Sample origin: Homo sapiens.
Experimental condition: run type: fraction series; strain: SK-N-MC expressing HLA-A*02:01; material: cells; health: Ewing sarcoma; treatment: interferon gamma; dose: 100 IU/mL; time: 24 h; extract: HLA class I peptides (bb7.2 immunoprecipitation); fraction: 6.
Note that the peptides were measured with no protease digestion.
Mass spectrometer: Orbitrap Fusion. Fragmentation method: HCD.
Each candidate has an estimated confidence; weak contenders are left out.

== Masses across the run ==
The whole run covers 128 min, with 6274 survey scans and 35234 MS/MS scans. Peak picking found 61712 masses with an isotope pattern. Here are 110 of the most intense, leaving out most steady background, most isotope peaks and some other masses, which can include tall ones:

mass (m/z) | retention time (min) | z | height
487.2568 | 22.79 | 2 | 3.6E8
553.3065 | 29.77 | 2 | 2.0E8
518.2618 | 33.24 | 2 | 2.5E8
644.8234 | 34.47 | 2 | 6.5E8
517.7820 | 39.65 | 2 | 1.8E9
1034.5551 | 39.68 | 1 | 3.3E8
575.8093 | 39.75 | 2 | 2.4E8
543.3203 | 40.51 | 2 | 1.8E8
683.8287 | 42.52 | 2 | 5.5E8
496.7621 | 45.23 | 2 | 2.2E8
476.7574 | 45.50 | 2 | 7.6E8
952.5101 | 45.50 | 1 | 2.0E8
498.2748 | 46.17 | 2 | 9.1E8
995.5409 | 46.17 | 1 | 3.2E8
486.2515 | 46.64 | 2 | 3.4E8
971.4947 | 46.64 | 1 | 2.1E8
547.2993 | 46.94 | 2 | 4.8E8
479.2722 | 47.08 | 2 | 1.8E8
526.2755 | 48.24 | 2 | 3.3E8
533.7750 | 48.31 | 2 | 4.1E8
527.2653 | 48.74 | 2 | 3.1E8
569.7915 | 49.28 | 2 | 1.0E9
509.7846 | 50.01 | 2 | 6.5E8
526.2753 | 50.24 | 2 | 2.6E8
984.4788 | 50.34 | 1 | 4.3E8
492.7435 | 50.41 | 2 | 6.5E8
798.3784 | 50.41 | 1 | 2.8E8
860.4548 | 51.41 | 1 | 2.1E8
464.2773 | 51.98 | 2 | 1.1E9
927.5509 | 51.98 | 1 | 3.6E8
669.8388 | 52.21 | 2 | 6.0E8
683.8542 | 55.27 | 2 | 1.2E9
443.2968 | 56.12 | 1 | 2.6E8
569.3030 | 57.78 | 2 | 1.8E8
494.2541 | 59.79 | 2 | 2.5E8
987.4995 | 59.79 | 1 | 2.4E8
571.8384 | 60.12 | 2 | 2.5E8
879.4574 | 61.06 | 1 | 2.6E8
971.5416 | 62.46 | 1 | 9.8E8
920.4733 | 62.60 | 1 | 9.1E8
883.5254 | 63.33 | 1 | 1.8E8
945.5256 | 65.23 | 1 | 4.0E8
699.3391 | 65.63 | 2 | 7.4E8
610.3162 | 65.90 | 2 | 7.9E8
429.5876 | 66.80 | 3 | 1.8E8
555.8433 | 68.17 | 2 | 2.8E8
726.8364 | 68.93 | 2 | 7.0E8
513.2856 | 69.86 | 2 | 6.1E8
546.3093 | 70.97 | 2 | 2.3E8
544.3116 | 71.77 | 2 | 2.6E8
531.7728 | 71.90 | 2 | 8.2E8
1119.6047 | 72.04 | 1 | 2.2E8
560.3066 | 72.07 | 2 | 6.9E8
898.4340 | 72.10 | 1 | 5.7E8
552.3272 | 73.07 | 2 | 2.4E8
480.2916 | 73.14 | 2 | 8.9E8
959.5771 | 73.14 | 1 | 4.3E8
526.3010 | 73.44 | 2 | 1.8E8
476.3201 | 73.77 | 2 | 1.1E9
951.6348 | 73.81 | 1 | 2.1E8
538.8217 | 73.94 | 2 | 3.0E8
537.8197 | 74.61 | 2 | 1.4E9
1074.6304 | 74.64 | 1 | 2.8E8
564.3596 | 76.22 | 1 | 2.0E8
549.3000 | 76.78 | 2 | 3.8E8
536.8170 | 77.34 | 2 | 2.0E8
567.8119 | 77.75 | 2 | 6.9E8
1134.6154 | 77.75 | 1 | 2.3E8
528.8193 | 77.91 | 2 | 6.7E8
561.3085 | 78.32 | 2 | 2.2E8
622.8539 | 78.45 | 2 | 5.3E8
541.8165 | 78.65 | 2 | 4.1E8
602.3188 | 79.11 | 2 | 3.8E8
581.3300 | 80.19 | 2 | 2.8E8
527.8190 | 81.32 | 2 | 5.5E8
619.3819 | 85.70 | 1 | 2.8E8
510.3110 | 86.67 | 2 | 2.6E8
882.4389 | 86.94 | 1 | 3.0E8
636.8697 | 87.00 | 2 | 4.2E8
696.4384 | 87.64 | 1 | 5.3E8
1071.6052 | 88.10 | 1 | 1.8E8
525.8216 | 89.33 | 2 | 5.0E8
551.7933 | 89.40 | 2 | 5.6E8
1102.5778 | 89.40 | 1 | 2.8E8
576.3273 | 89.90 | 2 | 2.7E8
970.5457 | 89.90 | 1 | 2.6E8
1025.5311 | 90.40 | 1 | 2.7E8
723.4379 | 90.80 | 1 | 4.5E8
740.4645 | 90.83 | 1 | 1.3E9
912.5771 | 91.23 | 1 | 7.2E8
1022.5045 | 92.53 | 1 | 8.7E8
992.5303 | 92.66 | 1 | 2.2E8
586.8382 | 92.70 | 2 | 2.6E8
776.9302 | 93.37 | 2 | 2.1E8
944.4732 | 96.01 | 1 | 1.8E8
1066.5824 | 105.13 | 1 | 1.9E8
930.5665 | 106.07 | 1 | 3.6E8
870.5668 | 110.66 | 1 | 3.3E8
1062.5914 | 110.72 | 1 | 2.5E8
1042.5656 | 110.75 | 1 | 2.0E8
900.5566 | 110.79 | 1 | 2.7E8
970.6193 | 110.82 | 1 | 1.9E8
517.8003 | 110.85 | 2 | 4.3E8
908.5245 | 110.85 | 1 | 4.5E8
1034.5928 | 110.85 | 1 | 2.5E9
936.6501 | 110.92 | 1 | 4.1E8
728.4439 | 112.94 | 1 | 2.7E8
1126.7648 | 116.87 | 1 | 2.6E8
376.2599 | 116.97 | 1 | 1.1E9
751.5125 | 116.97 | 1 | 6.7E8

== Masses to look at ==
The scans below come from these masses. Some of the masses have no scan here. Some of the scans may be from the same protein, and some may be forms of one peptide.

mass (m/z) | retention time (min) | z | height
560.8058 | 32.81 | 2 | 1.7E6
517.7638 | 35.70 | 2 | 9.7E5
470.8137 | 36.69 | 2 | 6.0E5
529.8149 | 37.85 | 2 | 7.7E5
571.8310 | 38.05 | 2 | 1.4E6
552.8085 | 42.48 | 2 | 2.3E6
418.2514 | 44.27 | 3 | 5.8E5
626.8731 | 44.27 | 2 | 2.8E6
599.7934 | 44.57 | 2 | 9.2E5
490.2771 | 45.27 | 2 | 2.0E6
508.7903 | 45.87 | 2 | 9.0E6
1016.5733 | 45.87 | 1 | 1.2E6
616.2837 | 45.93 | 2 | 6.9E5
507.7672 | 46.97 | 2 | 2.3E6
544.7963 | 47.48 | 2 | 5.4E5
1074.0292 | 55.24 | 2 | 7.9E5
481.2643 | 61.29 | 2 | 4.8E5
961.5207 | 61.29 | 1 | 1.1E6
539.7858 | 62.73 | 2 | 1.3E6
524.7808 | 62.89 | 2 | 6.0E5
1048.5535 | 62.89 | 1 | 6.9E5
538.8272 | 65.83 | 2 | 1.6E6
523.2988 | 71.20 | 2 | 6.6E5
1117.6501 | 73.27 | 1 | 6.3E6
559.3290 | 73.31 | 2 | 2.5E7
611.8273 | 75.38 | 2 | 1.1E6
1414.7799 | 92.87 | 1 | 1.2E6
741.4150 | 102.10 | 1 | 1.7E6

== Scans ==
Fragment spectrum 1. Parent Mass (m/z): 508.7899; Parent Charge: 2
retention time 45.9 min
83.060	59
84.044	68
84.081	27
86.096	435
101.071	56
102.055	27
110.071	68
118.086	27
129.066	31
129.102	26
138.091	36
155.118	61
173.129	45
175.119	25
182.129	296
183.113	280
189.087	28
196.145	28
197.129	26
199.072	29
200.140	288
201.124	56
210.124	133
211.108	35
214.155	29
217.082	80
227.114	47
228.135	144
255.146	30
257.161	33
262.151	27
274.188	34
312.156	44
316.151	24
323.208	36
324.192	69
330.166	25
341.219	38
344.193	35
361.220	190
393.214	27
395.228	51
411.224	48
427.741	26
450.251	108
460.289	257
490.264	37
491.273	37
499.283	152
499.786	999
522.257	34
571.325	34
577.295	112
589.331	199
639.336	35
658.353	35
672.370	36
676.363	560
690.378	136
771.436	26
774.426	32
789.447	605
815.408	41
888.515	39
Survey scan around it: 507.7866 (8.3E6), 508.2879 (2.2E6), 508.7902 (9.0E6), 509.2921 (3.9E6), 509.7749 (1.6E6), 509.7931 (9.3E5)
Peptide candidates:
1) QVLSEVSRV | high
Fragment matches: {"499.79": "precursor-H2O 2+", "789.45": "y7", "676.36": "y6", "86.10": "imm(L/I)", "200.14": "a2", "183.11": "int(LS-H2O)", "460.29": "y4", "589.33": "y5", "361.22": "y3", "228.14": "b2", "210.12": "b2-H2O", "450.25": "b8 2+", "217.08": "int(SE)", "324.19": "b3-NH3", "84.04": "imm(E-H2O)", "201.12": "int(LS)", "101.07": "a1", "395.23": "y7 2+", "411.22": "b4-NH3", "173.13": "int(LS-CO)", "312.16": "int(LSE-H2O)", "888.52": "y8", "341.22": "b3", "323.21": "b3-H2O", "639.34": "b6-NH3", "344.19": "y3-NH3", "658.35": "y6-H2O", "211.11": "b2-NH3", "274.19": "y2", "571.33": "y5-H2O", "257.16": "y2-NH3", "199.07": "int(SE-H2O)", "189.09": "int(SE-CO)", "118.09": "y1", "102.06": "imm(E)", "771.44": "y7-H2O", "330.17": "int(LSE)", "316.15": "int(SEV)"}

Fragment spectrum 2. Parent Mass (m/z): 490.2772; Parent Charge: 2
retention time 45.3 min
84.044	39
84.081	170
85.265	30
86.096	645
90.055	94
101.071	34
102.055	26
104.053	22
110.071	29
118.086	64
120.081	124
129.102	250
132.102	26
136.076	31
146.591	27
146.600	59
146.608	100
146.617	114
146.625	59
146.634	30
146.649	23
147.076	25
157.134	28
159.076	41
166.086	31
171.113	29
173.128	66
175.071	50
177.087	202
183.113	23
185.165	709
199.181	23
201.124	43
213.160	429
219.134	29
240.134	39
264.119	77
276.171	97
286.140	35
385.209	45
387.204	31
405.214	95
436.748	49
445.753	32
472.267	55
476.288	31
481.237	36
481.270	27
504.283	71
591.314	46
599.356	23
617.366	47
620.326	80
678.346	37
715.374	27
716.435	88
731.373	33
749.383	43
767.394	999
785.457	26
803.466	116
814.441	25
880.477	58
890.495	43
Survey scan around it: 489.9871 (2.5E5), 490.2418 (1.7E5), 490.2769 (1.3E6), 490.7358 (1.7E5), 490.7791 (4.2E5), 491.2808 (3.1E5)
Peptide candidates:
1) VIFKEVSSA | high
Fragment matches: {"767.39": "y7", "185.17": "a2", "86.10": "imm(L/I)", "213.16": "b2", "177.09": "y2", "84.08": "imm(K-NH3)", "120.08": "imm(F)", "803.47": "b7", "276.17": "int(FK)", "405.21": "int(FKE)", "90.06": "y1", "716.44": "b6", "620.33": "y6", "264.12": "y3", "504.28": "int(FKEV)", "880.48": "y8", "175.07": "int(SS)", "436.75": "b8-H2O 2+", "617.37": "b5", "749.38": "y7-H2O", "890.50": "b8", "159.08": "y2-H2O", "84.04": "imm(E-H2O)", "445.75": "b8 2+", "387.20": "int(FKE-H2O)", "481.27": "precursor-H2O 2+", "785.46": "b7-H2O", "102.06": "imm(E)", "147.08": "int(SS-CO)", "599.36": "b5-H2O"}

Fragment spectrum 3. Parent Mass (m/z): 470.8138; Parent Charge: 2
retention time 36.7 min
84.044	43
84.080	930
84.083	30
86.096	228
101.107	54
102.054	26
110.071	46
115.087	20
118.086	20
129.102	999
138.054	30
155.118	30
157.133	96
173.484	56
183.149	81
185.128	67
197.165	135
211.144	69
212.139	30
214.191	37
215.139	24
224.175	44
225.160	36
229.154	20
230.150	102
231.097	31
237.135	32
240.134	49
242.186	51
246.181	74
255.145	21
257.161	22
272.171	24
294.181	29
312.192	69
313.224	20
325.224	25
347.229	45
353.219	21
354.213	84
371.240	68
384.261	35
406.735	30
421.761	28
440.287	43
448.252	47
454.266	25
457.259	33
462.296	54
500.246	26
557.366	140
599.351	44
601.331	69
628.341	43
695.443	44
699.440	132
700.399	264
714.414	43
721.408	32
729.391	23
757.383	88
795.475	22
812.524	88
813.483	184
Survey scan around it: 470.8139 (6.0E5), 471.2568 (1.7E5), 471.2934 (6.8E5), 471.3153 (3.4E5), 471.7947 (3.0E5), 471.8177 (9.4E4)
Peptide candidates:
1) KIAAPLTKV | high
Fragment matches: {"84.08": "imm(K-NH3)", "86.10": "imm(L/I)", "557.37": "y5", "699.44": "y7", "812.52": "y8", "246.18": "y2", "312.19": "int(PLT)", "101.11": "a1", "462.30": "precursor-NH3 2+", "242.19": "b2", "240.13": "int(AAP)", "347.23": "y3", "695.44": "b7", "224.18": "b2-H2O", "440.29": "int(PLTK)", "214.19": "a2", "225.16": "b2-NH3", "384.26": "b4", "294.18": "int(PLT-H2O)", "353.22": "int(IAAP)", "229.15": "y2-NH3", "313.22": "b3", "118.09": "y1"}

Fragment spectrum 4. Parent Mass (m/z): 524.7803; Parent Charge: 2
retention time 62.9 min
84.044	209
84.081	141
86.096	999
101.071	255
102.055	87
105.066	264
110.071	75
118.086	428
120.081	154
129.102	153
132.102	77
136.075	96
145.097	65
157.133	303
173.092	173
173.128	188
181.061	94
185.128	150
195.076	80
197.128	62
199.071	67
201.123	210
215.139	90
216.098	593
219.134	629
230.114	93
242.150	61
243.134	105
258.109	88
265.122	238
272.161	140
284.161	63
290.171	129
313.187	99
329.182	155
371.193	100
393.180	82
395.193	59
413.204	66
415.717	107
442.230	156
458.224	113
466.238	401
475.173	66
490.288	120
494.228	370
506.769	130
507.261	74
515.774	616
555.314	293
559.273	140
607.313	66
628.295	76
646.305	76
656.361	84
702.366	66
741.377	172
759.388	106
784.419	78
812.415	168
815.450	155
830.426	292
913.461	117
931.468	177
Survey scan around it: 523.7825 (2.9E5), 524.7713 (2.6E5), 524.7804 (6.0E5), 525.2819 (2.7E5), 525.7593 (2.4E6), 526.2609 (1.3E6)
Peptide candidates:
1) SQIETSIATV | high
Fragment matches: {"86.10": "imm(L/I)", "219.13": "y2", "515.77": "precursor-H2O 2+", "216.10": "b2", "118.09": "y1", "830.43": "b8", "101.07": "imm(Q)", "201.12": "y2-H2O", "84.04": "imm(E-H2O)", "931.47": "b9", "173.09": "int(AT)", "741.38": "b7-H2O", "812.42": "b8-H2O", "329.18": "b3", "815.45": "y8-H2O", "272.16": "y3-H2O", "559.27": "b5", "290.17": "y3", "490.29": "y5", "913.46": "b9-H2O", "458.22": "b4", "759.39": "b7", "243.13": "int(IE)", "371.19": "int(QIE)", "215.14": "int(IE-CO)", "102.06": "imm(E)", "646.31": "b6", "628.30": "b6-H2O", "199.07": "b2-NH3", "702.37": "y7-H2O", "145.10": "int(AT-CO)", "242.15": "int(QI)"}
Probable co-eluting peptide: ALQELTQM(+15.99)V, 2+, precursor 524.77. Ions: b2 185.13, y2 265.12, b3 313.19, y3 393.18, b4 442.23, y4 494.23, b5 555.31, y5 607.31, b6 656.36, b7 784.42

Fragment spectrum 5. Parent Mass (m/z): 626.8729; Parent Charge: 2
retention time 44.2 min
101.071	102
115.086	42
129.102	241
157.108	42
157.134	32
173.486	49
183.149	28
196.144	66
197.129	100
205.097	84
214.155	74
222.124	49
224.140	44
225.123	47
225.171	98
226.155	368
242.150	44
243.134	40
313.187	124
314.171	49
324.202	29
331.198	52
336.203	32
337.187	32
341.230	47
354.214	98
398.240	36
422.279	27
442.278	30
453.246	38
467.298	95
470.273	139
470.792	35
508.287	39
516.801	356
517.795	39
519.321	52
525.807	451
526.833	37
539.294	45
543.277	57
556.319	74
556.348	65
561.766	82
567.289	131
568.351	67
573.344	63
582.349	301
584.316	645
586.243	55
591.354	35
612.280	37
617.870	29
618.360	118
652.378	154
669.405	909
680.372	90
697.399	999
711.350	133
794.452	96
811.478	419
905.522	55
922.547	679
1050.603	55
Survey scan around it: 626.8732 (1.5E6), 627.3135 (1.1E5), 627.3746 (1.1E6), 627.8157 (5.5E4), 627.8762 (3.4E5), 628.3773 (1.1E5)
Peptide candidates:
1) RIAENLPKQLA | high
Fragment matches: {"697.40": "b6", "669.41": "a6", "922.55": "b8", "584.32": "b5", "525.81": "b9 2+", "226.16": "int(PK)", "516.80": "b9-H2O 2+", "582.35": "b10 2+", "470.27": "b4", "567.29": "b5-NH3", "313.19": "y3-H2O", "618.36": "precursor-NH3 2+", "101.07": "imm(Q)", "354.21": "int(PKQ)", "794.45": "b7", "467.30": "int(LPKQ)", "680.37": "b6-NH3", "556.32": "a5", "214.16": "int(QL-CO)", "556.35": "y5", "573.34": "b10-H2O 2+", "1050.60": "b9", "905.52": "b8-NH3", "331.20": "y3", "314.17": "y3-NH3", "341.23": "b3", "242.15": "int(QL)", "453.25": "b4-NH3", "442.28": "a4", "324.20": "b3-NH3", "617.87": "precursor-H2O 2+"}

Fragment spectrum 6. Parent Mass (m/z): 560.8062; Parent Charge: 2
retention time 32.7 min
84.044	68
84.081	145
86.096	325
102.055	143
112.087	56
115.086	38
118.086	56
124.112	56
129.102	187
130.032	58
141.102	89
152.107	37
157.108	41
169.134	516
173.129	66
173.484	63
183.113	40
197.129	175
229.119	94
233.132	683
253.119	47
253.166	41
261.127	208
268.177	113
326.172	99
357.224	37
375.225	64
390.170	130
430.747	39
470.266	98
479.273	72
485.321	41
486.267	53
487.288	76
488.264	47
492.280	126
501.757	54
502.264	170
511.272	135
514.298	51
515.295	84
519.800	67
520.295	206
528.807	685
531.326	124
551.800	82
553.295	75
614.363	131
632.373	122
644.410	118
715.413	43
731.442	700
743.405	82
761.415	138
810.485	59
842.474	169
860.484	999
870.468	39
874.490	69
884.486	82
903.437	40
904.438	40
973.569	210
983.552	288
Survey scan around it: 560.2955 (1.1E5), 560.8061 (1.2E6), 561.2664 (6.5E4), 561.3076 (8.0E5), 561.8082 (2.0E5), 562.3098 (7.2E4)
Peptide candidates:
1) M(+15.99)LESIRKEV | high
Fragment matches: {"860.48": "y7", "731.44": "y6", "528.81": "precursor-CH4SO 2+", "233.13": "a2", "86.10": "imm(L/I)", "973.57": "y8", "261.13": "b2", "197.13": "b2-CH4SO", "502.26": "b8 2+", "842.47": "y7-H2O", "84.08": "imm(K-NH3)", "102.06": "imm(E)", "390.17": "b3", "531.33": "y4", "644.41": "y5", "326.17": "b3-CH4SO", "229.12": "y2-H2O", "551.80": "precursor-H2O 2+", "487.29": "y8 2+", "874.49": "b7", "84.04": "imm(E-H2O)", "375.23": "y3", "810.49": "b7-CH4SO", "118.09": "y1", "112.09": "imm(R-NH3)", "486.27": "int(ESIR)", "514.30": "y4-NH3", "485.32": "int(SIRK)", "430.75": "y7 2+", "357.22": "int(SIR)"}

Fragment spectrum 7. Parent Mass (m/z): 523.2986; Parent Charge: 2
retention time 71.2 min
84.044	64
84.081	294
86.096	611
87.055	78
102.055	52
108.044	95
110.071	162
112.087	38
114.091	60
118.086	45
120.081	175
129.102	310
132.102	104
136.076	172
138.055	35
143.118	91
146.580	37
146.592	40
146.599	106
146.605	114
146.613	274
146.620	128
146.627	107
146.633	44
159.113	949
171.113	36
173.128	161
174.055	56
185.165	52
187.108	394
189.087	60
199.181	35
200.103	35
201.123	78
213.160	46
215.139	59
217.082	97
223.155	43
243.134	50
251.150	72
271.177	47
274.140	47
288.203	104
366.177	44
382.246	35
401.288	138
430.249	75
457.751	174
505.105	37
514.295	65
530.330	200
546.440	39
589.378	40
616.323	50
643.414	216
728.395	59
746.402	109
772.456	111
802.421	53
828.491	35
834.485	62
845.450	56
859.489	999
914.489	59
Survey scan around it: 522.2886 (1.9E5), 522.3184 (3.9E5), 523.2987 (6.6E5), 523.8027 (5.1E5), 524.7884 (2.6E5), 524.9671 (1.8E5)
Peptide candidates:
1) SVSELELRL | high
Fragment matches: {"859.49": "y7", "159.11": "a2", "86.10": "imm(L/I)", "187.11": "b2", "643.41": "y5", "530.33": "y4", "457.75": "b8 2+", "401.29": "y3", "772.46": "y6", "288.20": "y2", "132.10": "y1", "217.08": "int(SE)", "430.25": "y7 2+", "514.30": "precursor-H2O 2+", "84.04": "imm(E-H2O)", "189.09": "int(SE-CO)", "114.09": "y1-H2O", "914.49": "b8", "215.14": "int(EL-CO)", "102.06": "imm(E)", "243.13": "int(EL)", "271.18": "y2-NH3", "274.14": "b3", "112.09": "imm(R-NH3)"}

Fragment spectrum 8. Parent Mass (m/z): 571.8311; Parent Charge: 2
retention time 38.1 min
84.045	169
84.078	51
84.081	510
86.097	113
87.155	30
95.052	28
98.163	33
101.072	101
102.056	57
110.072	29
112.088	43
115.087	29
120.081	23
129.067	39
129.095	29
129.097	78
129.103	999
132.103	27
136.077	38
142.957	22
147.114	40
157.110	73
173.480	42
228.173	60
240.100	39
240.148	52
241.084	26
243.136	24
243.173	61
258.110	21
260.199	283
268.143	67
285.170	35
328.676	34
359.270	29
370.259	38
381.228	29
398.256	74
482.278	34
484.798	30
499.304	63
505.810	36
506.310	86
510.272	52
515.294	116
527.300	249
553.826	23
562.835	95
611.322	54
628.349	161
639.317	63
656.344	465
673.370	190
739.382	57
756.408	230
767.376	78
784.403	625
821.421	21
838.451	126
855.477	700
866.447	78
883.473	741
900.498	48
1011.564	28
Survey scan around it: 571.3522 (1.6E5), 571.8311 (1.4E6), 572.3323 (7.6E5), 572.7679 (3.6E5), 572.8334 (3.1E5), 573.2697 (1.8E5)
Peptide candidates:
1) RQLEEQVKL | high
Fragment matches: {"883.47": "b7", "855.48": "a7", "784.40": "b6", "84.08": "imm(K-NH3)", "656.34": "b5", "260.20": "y2", "527.30": "b4", "756.41": "a6", "84.05": "imm(E-H2O)", "628.35": "a5", "86.10": "imm(L/I)", "101.07": "imm(Q)", "562.84": "precursor-H2O 2+", "866.45": "b7-NH3", "767.38": "b6-NH3", "398.26": "b3", "268.14": "b2-NH3", "639.32": "b5-NH3", "499.30": "a4", "243.17": "y2-NH3", "228.17": "int(VK)", "102.06": "imm(E)", "510.27": "b4-NH3", "112.09": "imm(R-NH3)", "240.10": "int(EQ-H2O)", "370.26": "a3", "285.17": "b2", "328.68": "b5 2+", "381.23": "b3-NH3", "359.27": "y3", "1011.56": "b8", "132.10": "y1", "243.14": "int(LE)", "258.11": "int(EQ)"}

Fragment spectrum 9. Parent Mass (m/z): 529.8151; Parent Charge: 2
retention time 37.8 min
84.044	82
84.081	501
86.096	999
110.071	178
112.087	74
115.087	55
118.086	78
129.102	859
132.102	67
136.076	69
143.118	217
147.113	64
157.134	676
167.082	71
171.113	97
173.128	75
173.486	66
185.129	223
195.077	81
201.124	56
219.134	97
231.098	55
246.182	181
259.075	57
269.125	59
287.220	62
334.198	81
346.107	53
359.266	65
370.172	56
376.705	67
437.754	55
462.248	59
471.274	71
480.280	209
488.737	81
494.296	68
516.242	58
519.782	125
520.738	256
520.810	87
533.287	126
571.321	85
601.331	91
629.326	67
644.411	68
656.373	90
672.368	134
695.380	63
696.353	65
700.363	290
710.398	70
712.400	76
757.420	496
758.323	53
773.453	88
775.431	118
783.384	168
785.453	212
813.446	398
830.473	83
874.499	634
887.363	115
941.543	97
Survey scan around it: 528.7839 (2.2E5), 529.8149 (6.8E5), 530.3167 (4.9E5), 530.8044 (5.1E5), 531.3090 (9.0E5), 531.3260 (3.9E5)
Peptide candidates:
1) ALTERELKV | high
Fragment matches: {"86.10": "imm(L/I)", "157.13": "a2", "874.50": "y7", "84.08": "imm(K-NH3)", "813.45": "b7", "700.36": "b6", "185.13": "b2", "785.45": "a7", "246.18": "y2", "672.37": "a6", "941.54": "b8", "773.45": "y6", "520.81": "precursor-H2O 2+", "571.32": "b5", "84.04": "imm(E-H2O)", "118.09": "y1", "112.09": "imm(R-NH3)", "471.27": "b8 2+", "644.41": "y5", "494.30": "y8 2+", "359.27": "y3", "516.24": "int(TERE)", "437.75": "y7 2+", "231.10": "int(TE)"}

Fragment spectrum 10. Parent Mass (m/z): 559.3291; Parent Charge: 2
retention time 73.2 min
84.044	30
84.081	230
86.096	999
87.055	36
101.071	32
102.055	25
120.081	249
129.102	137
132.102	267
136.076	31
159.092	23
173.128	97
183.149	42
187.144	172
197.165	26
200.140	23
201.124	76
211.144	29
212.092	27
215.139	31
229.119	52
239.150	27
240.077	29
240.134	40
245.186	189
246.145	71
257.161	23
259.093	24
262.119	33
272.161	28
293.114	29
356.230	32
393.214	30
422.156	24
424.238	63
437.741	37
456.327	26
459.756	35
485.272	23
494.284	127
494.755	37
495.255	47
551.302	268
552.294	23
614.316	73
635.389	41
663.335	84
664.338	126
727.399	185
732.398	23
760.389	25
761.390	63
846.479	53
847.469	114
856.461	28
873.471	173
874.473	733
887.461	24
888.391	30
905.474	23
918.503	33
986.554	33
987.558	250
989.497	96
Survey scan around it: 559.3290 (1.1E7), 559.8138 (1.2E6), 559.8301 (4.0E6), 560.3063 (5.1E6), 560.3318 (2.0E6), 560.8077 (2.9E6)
Peptide candidates:
1) KIYEEPIIL | high
Fragment matches: {"86.10": "imm(L/I)", "132.10": "y1", "84.08": "imm(K-NH3)", "245.19": "y2", "873.47": "b7", "663.34": "b5", "986.55": "b8", "136.08": "imm(Y)", "84.04": "imm(E-H2O)", "760.39": "b6", "102.06": "imm(E)", "422.16": "int(YEE)", "732.40": "a6", "485.27": "b8-NH3 2+"}
Probable co-eluting peptide: KQVEEIFNL, 2+, precursor 560.31. Ions: y2 246.15, b2 257.16, b3 356.23, y3 393.21, b5 614.32, b6 727.40, b7 874.47

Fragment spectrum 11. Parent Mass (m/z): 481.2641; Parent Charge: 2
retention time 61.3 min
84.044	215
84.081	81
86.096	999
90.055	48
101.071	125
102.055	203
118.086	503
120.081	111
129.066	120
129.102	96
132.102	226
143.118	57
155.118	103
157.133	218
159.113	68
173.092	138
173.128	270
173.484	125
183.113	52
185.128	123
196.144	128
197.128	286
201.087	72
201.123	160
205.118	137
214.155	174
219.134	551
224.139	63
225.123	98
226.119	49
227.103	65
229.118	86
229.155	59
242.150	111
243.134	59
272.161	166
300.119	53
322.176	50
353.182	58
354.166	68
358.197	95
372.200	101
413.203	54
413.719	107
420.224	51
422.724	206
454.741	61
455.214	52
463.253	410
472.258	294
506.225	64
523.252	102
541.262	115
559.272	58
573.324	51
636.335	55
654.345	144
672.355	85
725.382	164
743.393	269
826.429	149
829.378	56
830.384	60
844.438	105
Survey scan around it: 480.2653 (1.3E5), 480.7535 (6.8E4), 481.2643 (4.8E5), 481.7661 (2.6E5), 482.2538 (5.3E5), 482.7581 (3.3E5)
Against scan 4, this peptide measures about 87.03 Da lighter. The peaks in common include that scan's y1 and y2. Shifted by that mass: that scan's b3 to 242.15 (b2 here), b6 to 559.27 (b5 here), b7 to 672.36 (b6 here), b8 to 743.39 (b7 here), b9 to 844.44 (b8 here).
Peptide candidates:
1) QIETSIATV | fairly high
Fragment matches: {"86.10": "imm(L/I)", "219.13": "y2", "118.09": "y1", "472.26": "precursor-H2O 2+", "743.39": "b7", "157.13": "int(IA-CO)", "84.04": "imm(E-H2O)", "102.06": "imm(E)", "214.16": "a2", "272.16": "y3-H2O", "725.38": "b7-H2O", "201.12": "y2-H2O", "826.43": "b8-H2O", "654.35": "b6-H2O", "173.09": "int(AT)", "101.07": "a1", "185.13": "int(IA)", "541.26": "b5-H2O", "242.15": "b2", "844.44": "b8", "225.12": "b2-NH3", "672.36": "b6", "354.17": "b3-NH3", "224.14": "b2-H2O", "243.13": "int(IE)", "353.18": "b3-H2O", "559.27": "b5", "455.21": "b4-NH3", "573.32": "y6-H2O"}

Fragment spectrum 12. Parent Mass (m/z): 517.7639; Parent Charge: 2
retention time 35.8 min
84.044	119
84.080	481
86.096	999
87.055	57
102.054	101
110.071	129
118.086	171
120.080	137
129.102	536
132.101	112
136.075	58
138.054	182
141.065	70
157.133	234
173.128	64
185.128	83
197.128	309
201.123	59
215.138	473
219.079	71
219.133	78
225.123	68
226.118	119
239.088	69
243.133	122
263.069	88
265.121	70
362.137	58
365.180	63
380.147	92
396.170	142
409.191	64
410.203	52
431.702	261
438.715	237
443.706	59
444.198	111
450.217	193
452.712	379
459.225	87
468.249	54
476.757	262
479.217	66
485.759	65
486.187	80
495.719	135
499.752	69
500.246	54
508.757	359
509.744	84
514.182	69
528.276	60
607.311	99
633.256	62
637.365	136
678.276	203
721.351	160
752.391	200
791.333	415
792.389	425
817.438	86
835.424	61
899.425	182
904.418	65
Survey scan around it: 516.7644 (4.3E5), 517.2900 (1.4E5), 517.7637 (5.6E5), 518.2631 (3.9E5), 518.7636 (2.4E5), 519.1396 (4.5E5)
Peptide candidates:
1) ELANKVDM(+15.99)V | high
Fragment matches: {"86.10": "imm(L/I)", "84.08": "imm(K-NH3)", "215.14": "a2", "792.39": "y7", "508.76": "precursor-H2O 2+", "752.39": "b7-H2O", "450.22": "b8-H2O 2+", "899.43": "b8-H2O", "118.09": "y1", "721.35": "y6", "637.37": "b6-H2O", "243.13": "b2", "84.04": "imm(E-H2O)", "102.05": "a1", "607.31": "y5", "380.15": "y3", "459.23": "b8 2+", "265.12": "y2", "225.12": "b2-H2O", "479.22": "y4", "485.76": "precursor-CH4SO 2+", "201.12": "y2-CH4SO", "362.14": "y3-H2O", "87.06": "imm(N)", "410.20": "b4-H2O"}

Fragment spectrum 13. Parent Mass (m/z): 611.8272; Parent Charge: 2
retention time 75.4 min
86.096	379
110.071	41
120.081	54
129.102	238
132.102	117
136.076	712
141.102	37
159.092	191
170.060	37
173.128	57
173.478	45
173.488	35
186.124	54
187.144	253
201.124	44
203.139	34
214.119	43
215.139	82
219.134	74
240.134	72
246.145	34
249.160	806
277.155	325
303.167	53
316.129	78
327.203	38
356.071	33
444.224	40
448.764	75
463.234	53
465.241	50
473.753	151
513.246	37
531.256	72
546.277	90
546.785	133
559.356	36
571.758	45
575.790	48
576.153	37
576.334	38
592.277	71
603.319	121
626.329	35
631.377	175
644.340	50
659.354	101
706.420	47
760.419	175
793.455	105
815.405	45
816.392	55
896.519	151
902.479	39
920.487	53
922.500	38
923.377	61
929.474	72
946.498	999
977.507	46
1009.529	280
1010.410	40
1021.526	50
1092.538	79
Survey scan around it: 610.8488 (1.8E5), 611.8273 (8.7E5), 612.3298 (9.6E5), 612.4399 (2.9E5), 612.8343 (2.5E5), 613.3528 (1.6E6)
Peptide candidates:
1) YIWEKSIGNL | high
Fragment matches: {"946.50": "y8", "249.16": "a2", "136.08": "imm(Y)", "86.10": "imm(L/I)", "277.16": "b2", "159.09": "imm(W)", "631.38": "y6", "760.42": "y7", "473.75": "y8 2+", "603.32": "precursor-NH3 2+", "132.10": "y1", "546.28": "b9 2+", "316.13": "int(WE)", "929.47": "y8-NH3", "531.26": "int(WEKS)", "592.28": "b4", "173.13": "int(SI-CO)", "303.17": "y3", "920.49": "b7", "463.23": "b3", "465.24": "y8-NH3 2+", "977.51": "b8", "201.12": "int(SI)", "444.22": "int(WEK)", "902.48": "b7-H2O", "246.15": "y2"}

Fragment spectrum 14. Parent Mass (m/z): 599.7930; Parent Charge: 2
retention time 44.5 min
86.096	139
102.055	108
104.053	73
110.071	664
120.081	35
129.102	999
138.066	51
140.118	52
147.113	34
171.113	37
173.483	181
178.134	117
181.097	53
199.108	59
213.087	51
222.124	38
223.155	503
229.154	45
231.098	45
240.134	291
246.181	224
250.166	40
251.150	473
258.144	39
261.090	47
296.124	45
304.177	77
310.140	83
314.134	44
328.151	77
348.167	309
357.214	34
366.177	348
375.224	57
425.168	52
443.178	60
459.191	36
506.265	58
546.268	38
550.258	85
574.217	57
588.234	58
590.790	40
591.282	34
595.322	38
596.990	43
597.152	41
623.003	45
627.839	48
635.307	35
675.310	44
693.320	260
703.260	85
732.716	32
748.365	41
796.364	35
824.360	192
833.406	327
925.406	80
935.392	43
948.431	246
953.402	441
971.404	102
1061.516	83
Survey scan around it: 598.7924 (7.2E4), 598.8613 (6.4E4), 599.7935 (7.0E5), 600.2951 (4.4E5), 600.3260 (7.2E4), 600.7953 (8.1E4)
Peptide candidates:
1) HLDPTEMEKV | high
Fragment matches: {"110.07": "imm(H)", "223.16": "a2", "251.15": "b2", "953.40": "b8", "366.18": "b3", "833.41": "y7", "348.17": "b3-H2O", "240.13": "int(EK-H2O)", "693.32": "b6", "948.43": "y8", "246.18": "y2", "824.36": "b7", "86.10": "imm(L/I)", "102.06": "imm(E)", "310.14": "int(PTE-H2O)", "1061.52": "y9", "925.41": "a8", "328.15": "int(PTE)", "104.05": "imm(M)", "443.18": "int(DPTE)", "199.11": "int(PT)", "506.27": "y4", "588.23": "int(PTEME)", "375.22": "y3", "181.10": "int(PT-H2O)", "213.09": "int(DP)", "261.09": "int(EM)", "229.15": "y2-NH3", "296.12": "int(DPT-H2O)", "231.10": "int(TE)", "675.31": "b6-H2O", "314.13": "int(DPT)", "935.39": "b8-H2O", "590.79": "precursor-H2O 2+", "258.14": "int(EK)", "546.27": "b5-H2O", "171.11": "int(PT-CO)", "459.19": "int(PTEM)", "635.31": "y5", "796.36": "a7", "591.28": "precursor-NH3 2+", "357.21": "y3-H2O"}

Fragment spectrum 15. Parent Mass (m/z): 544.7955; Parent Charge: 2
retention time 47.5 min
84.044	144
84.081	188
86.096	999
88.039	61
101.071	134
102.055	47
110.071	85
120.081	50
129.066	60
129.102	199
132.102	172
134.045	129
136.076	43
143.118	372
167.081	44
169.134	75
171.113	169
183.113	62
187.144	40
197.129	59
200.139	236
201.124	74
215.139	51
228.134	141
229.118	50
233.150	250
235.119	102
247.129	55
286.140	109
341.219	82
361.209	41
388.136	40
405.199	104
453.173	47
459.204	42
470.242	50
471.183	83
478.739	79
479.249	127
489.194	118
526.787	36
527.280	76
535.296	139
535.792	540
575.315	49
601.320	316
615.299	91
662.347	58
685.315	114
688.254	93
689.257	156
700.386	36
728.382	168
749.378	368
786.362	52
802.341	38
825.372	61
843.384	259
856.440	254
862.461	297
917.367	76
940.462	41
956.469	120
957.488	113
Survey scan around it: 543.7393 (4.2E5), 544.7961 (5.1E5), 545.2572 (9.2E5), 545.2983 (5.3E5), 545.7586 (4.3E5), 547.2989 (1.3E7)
Peptide candidates:
1) KVEEEIQTL | low
2) KEEVELQTL | very low
3) LGTDIDLQTI | very low
Fragment matches (best match): {"86.10": "imm(L/I)", "535.79": "precursor-H2O 2+", "856.44": "b7", "233.15": "y2", "84.08": "imm(K-NH3)", "132.10": "y1", "728.38": "b6", "84.04": "imm(E-H2O)", "101.07": "imm(Q)", "479.25": "b8 2+", "957.49": "b8", "235.12": "b4-NH3 2+", "615.30": "b5", "215.14": "y2-H2O", "470.24": "b8-H2O 2+", "102.06": "imm(E)", "940.46": "b8-NH3", "361.21": "y3", "388.14": "int(EEE)", "700.39": "a6"}
Probable co-eluting peptide: NLISSGIRET, 2+, precursor 545.30. Ions: b2 228.13, b3 341.22, y5 575.32, y6 662.35, y7 749.38, y8 862.46

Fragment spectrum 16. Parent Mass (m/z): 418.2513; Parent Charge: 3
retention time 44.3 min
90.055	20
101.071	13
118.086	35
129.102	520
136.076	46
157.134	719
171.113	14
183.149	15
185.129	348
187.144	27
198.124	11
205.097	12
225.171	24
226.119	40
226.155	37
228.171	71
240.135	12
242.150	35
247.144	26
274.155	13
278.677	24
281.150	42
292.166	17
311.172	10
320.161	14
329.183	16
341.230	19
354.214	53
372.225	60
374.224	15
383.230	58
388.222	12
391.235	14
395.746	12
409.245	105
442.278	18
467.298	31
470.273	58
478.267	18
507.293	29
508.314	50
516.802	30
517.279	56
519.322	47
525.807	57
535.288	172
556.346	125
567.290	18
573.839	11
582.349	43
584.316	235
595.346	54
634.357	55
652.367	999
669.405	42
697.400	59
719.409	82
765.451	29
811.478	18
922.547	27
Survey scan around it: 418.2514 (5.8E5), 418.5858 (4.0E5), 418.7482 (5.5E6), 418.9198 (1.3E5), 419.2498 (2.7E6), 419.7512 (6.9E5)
Same neutral mass as scan 5, at another charge and at about the same time. Recurring here: scan 5's b3, b4, b5, b6, b8, b9 2+, b10 2+ and y5.
Peptide candidates:
1) RIAENLPKQLA | fairly high
Fragment matches: {"584.32": "b5", "556.35": "y5", "697.40": "b6", "470.27": "b4", "525.81": "b9 2+", "582.35": "b10 2+", "669.41": "a6", "516.80": "b9-H2O 2+", "922.55": "b8", "278.68": "y5 2+", "90.06": "y1", "341.23": "b3", "567.29": "b5-NH3", "442.28": "a4", "101.07": "imm(Q)", "573.84": "b10-NH3 2+"}
Probable co-eluting peptide: ALGSVKYV, 2+, precursor 418.75. Ions: y1 118.09, b2 185.13, b3 242.15, y2 281.15, b4 329.18, y3 409.25, y4 508.31, y5 595.35, y6 652.37, b7 719.41, y7 765.45

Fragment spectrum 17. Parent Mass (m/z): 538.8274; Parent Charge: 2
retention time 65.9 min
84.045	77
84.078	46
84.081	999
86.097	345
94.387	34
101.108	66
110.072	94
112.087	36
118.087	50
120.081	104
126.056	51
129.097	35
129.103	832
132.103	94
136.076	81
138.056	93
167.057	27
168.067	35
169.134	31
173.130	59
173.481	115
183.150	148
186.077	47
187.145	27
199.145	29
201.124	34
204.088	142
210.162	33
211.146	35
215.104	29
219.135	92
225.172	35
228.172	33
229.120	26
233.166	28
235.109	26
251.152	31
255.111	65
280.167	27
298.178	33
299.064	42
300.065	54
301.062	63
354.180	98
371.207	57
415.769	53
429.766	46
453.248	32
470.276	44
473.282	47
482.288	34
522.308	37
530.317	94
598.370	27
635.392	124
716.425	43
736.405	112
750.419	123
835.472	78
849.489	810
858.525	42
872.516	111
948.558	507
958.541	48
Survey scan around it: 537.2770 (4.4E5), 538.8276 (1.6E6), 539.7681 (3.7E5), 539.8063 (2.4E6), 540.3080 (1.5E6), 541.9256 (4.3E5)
Peptide candidates:
1) KVVDRIFSL | high
Fragment matches: {"84.08": "imm(K-NH3)", "849.49": "y7", "948.56": "y8", "86.10": "imm(L/I)", "635.39": "y5", "750.42": "y6", "120.08": "imm(F)", "132.10": "y1", "530.32": "precursor-NH3 2+", "219.14": "y2", "101.11": "a1", "371.21": "int(VDR)", "473.28": "b8 2+", "429.77": "b7 2+", "470.28": "int(VVDR)", "858.53": "b7", "112.09": "imm(R-NH3)", "211.15": "b2-NH3", "201.12": "y2-H2O", "210.16": "b2-H2O", "228.17": "b2", "598.37": "b5"}

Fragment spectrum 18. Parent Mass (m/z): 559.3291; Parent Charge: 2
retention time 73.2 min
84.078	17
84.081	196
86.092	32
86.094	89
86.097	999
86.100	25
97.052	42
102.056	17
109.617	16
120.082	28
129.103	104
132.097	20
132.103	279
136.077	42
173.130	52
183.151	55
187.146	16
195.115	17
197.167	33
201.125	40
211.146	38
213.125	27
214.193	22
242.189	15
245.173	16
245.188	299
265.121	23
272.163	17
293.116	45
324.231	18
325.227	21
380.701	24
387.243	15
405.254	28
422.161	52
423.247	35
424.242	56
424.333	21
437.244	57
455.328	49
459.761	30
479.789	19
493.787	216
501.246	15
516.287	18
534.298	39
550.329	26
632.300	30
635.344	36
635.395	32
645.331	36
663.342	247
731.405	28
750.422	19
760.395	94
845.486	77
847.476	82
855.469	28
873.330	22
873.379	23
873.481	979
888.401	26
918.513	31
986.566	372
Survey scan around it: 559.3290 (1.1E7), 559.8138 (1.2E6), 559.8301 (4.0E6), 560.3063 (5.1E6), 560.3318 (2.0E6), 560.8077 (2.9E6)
The same precursor as scan 10 and at about the same time. Shared peaks include that scan's b5, b6, b7, b8, y1 and y2.
Peptide candidates:
1) KIYEEPIIL | high
Fragment matches: {"86.10": "imm(L/I)", "873.48": "b7", "986.57": "b8", "245.19": "y2", "132.10": "y1", "663.34": "b5", "493.79": "b8 2+", "84.08": "imm(K-NH3)", "760.40": "b6", "845.49": "a7", "437.24": "b7 2+", "183.15": "int(PI-CO)", "422.16": "int(YEE)", "455.33": "y4", "293.12": "int(YE)", "136.08": "imm(Y)", "534.30": "b4", "211.15": "int(PI)", "635.34": "a5", "645.33": "b5-H2O", "855.47": "b7-H2O", "405.25": "b3", "550.33": "precursor-H2O 2+", "380.70": "b6 2+", "265.12": "int(YE-CO)", "214.19": "a2", "516.29": "b4-H2O", "324.23": "int(PII)", "102.06": "imm(E)", "242.19": "b2", "387.24": "b3-H2O"}

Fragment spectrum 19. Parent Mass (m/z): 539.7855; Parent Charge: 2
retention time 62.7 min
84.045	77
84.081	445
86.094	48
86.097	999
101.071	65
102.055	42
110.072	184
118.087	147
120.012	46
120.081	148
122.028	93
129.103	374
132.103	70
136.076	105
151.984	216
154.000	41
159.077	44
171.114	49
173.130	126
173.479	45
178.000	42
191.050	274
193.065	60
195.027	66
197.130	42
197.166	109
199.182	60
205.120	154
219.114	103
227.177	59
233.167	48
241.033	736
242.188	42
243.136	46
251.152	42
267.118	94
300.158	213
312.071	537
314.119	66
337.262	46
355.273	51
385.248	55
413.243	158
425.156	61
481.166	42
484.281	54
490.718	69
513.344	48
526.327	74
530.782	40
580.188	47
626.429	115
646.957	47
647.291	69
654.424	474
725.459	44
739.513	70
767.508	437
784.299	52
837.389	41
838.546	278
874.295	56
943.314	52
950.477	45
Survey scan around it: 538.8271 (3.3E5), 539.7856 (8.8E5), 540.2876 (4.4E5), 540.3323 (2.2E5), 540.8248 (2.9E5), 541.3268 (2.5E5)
Peptide candidates:
1) KLILGEMTCA | high
Fragment matches: {"86.10": "imm(L/I)", "654.42": "b6", "84.08": "imm(K-NH3)", "300.16": "int(LGE)", "413.24": "int(ILGE)", "626.43": "a6", "84.05": "imm(E-H2O)", "425.16": "y4", "193.07": "y2", "355.27": "b3", "337.26": "b3-H2O", "950.48": "y9", "242.19": "b2", "102.06": "imm(E)", "837.39": "y8", "530.78": "precursor-H2O 2+"}

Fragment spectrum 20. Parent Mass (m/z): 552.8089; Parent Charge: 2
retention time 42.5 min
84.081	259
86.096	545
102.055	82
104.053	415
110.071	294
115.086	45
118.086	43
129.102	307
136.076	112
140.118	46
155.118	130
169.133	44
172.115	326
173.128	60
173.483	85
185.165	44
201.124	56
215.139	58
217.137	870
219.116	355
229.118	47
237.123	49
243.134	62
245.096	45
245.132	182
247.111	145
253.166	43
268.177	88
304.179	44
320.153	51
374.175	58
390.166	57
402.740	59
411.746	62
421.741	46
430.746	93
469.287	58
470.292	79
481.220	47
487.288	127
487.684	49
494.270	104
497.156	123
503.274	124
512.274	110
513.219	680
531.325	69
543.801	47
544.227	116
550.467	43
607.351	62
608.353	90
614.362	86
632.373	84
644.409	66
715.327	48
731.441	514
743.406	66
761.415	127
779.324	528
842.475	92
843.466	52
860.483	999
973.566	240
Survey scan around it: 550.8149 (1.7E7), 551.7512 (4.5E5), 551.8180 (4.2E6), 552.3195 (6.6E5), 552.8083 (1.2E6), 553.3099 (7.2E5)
Compared with scan 6, the neutral mass is about 15.99 Da lighter. Recurring here: that scan's y1, y4, y5, y6, y7, y7 2+, y8 and y8 2+. Moved by the same mass, divided by the ion's charge: scan 6's b2 to 245.13, b3 to 374.18, b8 2+ to 494.27.
Peptide candidates:
1) MLESIRKEV | high
Fragment matches: {"860.48": "y7", "217.14": "a2", "86.10": "imm(L/I)", "731.44": "y6", "104.05": "imm(M)", "84.08": "imm(K-NH3)", "973.57": "y8", "245.13": "b2", "487.29": "y8 2+", "494.27": "b8 2+", "430.75": "y7 2+", "842.48": "y7-H2O", "102.06": "imm(E)", "531.33": "y4", "644.41": "y5", "243.13": "int(LE)", "173.13": "int(SI-CO)", "374.18": "b3", "215.14": "int(LE-CO)", "201.12": "int(SI)", "543.80": "precursor-H2O 2+", "229.12": "y2-H2O", "421.74": "y7-H2O 2+", "118.09": "y1"}

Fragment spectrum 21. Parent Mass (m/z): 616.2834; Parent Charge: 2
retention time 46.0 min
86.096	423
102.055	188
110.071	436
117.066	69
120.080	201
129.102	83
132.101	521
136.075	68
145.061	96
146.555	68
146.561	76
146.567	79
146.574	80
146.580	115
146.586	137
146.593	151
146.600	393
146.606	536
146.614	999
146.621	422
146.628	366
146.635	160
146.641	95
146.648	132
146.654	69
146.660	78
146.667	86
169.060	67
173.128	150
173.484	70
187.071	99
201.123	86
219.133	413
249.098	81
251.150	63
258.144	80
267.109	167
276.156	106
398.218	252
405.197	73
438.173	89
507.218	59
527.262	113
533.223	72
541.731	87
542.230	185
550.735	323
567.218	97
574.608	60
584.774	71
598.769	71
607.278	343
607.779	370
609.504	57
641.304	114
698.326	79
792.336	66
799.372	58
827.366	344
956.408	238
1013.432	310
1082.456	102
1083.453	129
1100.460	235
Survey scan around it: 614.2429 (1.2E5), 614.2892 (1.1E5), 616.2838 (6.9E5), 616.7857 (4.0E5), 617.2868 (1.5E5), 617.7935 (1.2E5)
Peptide candidates:
1) FLHENGEEGSL | high
Fragment matches: {"132.10": "y1", "110.07": "imm(H)", "86.10": "imm(L/I)", "219.13": "y2", "607.78": "precursor-H2O 2+ 13C", "827.37": "b7", "607.28": "precursor-H2O 2+", "550.74": "b10 2+", "1013.43": "b9", "398.22": "b3", "956.41": "b8", "1100.46": "b10", "120.08": "imm(F)", "102.06": "imm(E)", "267.11": "int(HE)", "1083.45": "b10-H2O 13C", "641.30": "b5", "527.26": "b4", "276.16": "y3", "1082.46": "b10-H2O", "187.07": "int(GE)", "145.06": "int(GS)", "438.17": "int(HENG)", "541.73": "b10-H2O 2+", "201.12": "y2-H2O", "249.10": "int(HE-H2O)", "258.14": "y3-H2O", "698.33": "b6", "405.20": "y4", "117.07": "int(GS-CO)", "169.06": "int(GE-H2O)", "251.15": "int(LH)", "507.22": "b9 2+", "799.37": "a7"}

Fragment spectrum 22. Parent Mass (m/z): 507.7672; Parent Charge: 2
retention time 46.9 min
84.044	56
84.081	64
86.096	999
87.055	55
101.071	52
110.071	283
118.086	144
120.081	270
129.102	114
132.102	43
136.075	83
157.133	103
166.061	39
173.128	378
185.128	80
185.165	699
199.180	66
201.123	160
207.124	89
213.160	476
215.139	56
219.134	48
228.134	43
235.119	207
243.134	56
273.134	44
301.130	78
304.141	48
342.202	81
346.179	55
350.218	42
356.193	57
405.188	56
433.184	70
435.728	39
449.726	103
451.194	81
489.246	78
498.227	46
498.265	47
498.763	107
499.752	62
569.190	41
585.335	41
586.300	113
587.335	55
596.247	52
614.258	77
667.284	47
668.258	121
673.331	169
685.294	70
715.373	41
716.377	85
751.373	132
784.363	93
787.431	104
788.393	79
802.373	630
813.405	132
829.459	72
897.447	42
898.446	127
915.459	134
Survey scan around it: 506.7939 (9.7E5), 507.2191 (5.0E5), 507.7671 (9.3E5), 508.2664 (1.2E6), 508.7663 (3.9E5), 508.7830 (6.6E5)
Peptide candidates:
1) VLESPHYAV | high
Fragment matches: {"86.10": "imm(L/I)", "185.17": "a2", "802.37": "y7", "213.16": "b2", "110.07": "imm(H)", "235.12": "int(PH)", "673.33": "y6", "118.09": "y1", "915.46": "y8", "586.30": "y5", "498.76": "precursor-H2O 2+", "784.36": "y7-H2O", "207.12": "int(PH-CO)", "136.08": "imm(Y)", "342.20": "b3", "451.19": "int(ESPH)", "489.25": "y4", "301.13": "int(HY)", "215.14": "int(LE-CO)", "243.13": "int(LE)", "84.04": "imm(E-H2O)", "273.13": "int(HY-CO)", "897.45": "b8"}

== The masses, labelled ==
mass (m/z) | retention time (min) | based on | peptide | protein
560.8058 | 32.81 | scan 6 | M(+15.99)LESIRKEV | ANXA2 (or a close relative)
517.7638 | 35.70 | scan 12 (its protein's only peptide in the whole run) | ELANKVDM(+15.99)V | DHFR (rests on one peptide)
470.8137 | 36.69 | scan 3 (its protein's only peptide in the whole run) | KIAAPLTKV | FLOT2 (rests on one peptide)
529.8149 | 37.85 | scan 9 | ALTERELKV | KANK2
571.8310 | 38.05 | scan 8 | RQLEEQVKL | KANK2
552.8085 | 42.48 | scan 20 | MLESIRKEV | ANXA2 (or a close relative)
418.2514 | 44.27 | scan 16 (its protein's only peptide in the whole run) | RIAENLPKQLA | ZFR (rests on one peptide)
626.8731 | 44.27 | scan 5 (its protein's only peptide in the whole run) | RIAENLPKQLA | ZFR (rests on one peptide)
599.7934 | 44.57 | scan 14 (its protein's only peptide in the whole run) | HLDPTEMEKV | HSPA4L (rests on one peptide)
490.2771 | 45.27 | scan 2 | VIFKEVSSA | SNRPA
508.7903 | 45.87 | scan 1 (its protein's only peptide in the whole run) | QVLSEVSRV | EEF1AKMT4 (rests on one peptide)
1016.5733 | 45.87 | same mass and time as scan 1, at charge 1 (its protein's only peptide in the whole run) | QVLSEVSRV | EEF1AKMT4 (rests on one peptide)
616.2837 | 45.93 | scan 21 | FLHENGEEGSL | SMG1
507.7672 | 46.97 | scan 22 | VLESPHYAV | PALS1
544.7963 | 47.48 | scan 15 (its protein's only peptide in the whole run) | KVEEEIQTL (only a guess) | TPD52, if the peptide is right (rests on one peptide)
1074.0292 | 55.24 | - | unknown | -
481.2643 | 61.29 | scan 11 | QIETSIATV | SMG1
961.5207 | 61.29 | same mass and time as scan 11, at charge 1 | QIETSIATV | SMG1
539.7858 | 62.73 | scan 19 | KLILGEMTCA | SMG1
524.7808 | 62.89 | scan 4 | SQIETSIATV | SMG1
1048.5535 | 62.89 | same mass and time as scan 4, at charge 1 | SQIETSIATV | SMG1
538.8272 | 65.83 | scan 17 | KVVDRIFSL | SMG1
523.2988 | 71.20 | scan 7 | SVSELELRL | SMG1
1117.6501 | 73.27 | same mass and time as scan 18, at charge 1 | KIYEEPIIL | RAD54B
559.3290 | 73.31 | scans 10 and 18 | KIYEEPIIL | RAD54B
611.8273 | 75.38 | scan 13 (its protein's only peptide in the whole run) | YIWEKSIGNL | RBBP5 (rests on one peptide)
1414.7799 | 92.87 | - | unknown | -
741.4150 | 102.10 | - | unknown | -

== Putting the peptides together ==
- Scans 4, 7, 11, 17, 19 and 21: 6 peptides of Serine/threonine-protein kinase SMG1 (SMG1, Q96Q15). These scans cover residues 566-575, 1735-1743, 2752-2762, 3237-3246 and 3346-3354 of its 3661 residues.
- Scans 8 and 9: 2 peptides of KN motif and ankyrin repeat domain-containing protein 2 (KANK2, Q63ZY3). These scans cover residues 200-208 and 610-618 of its 851 residues.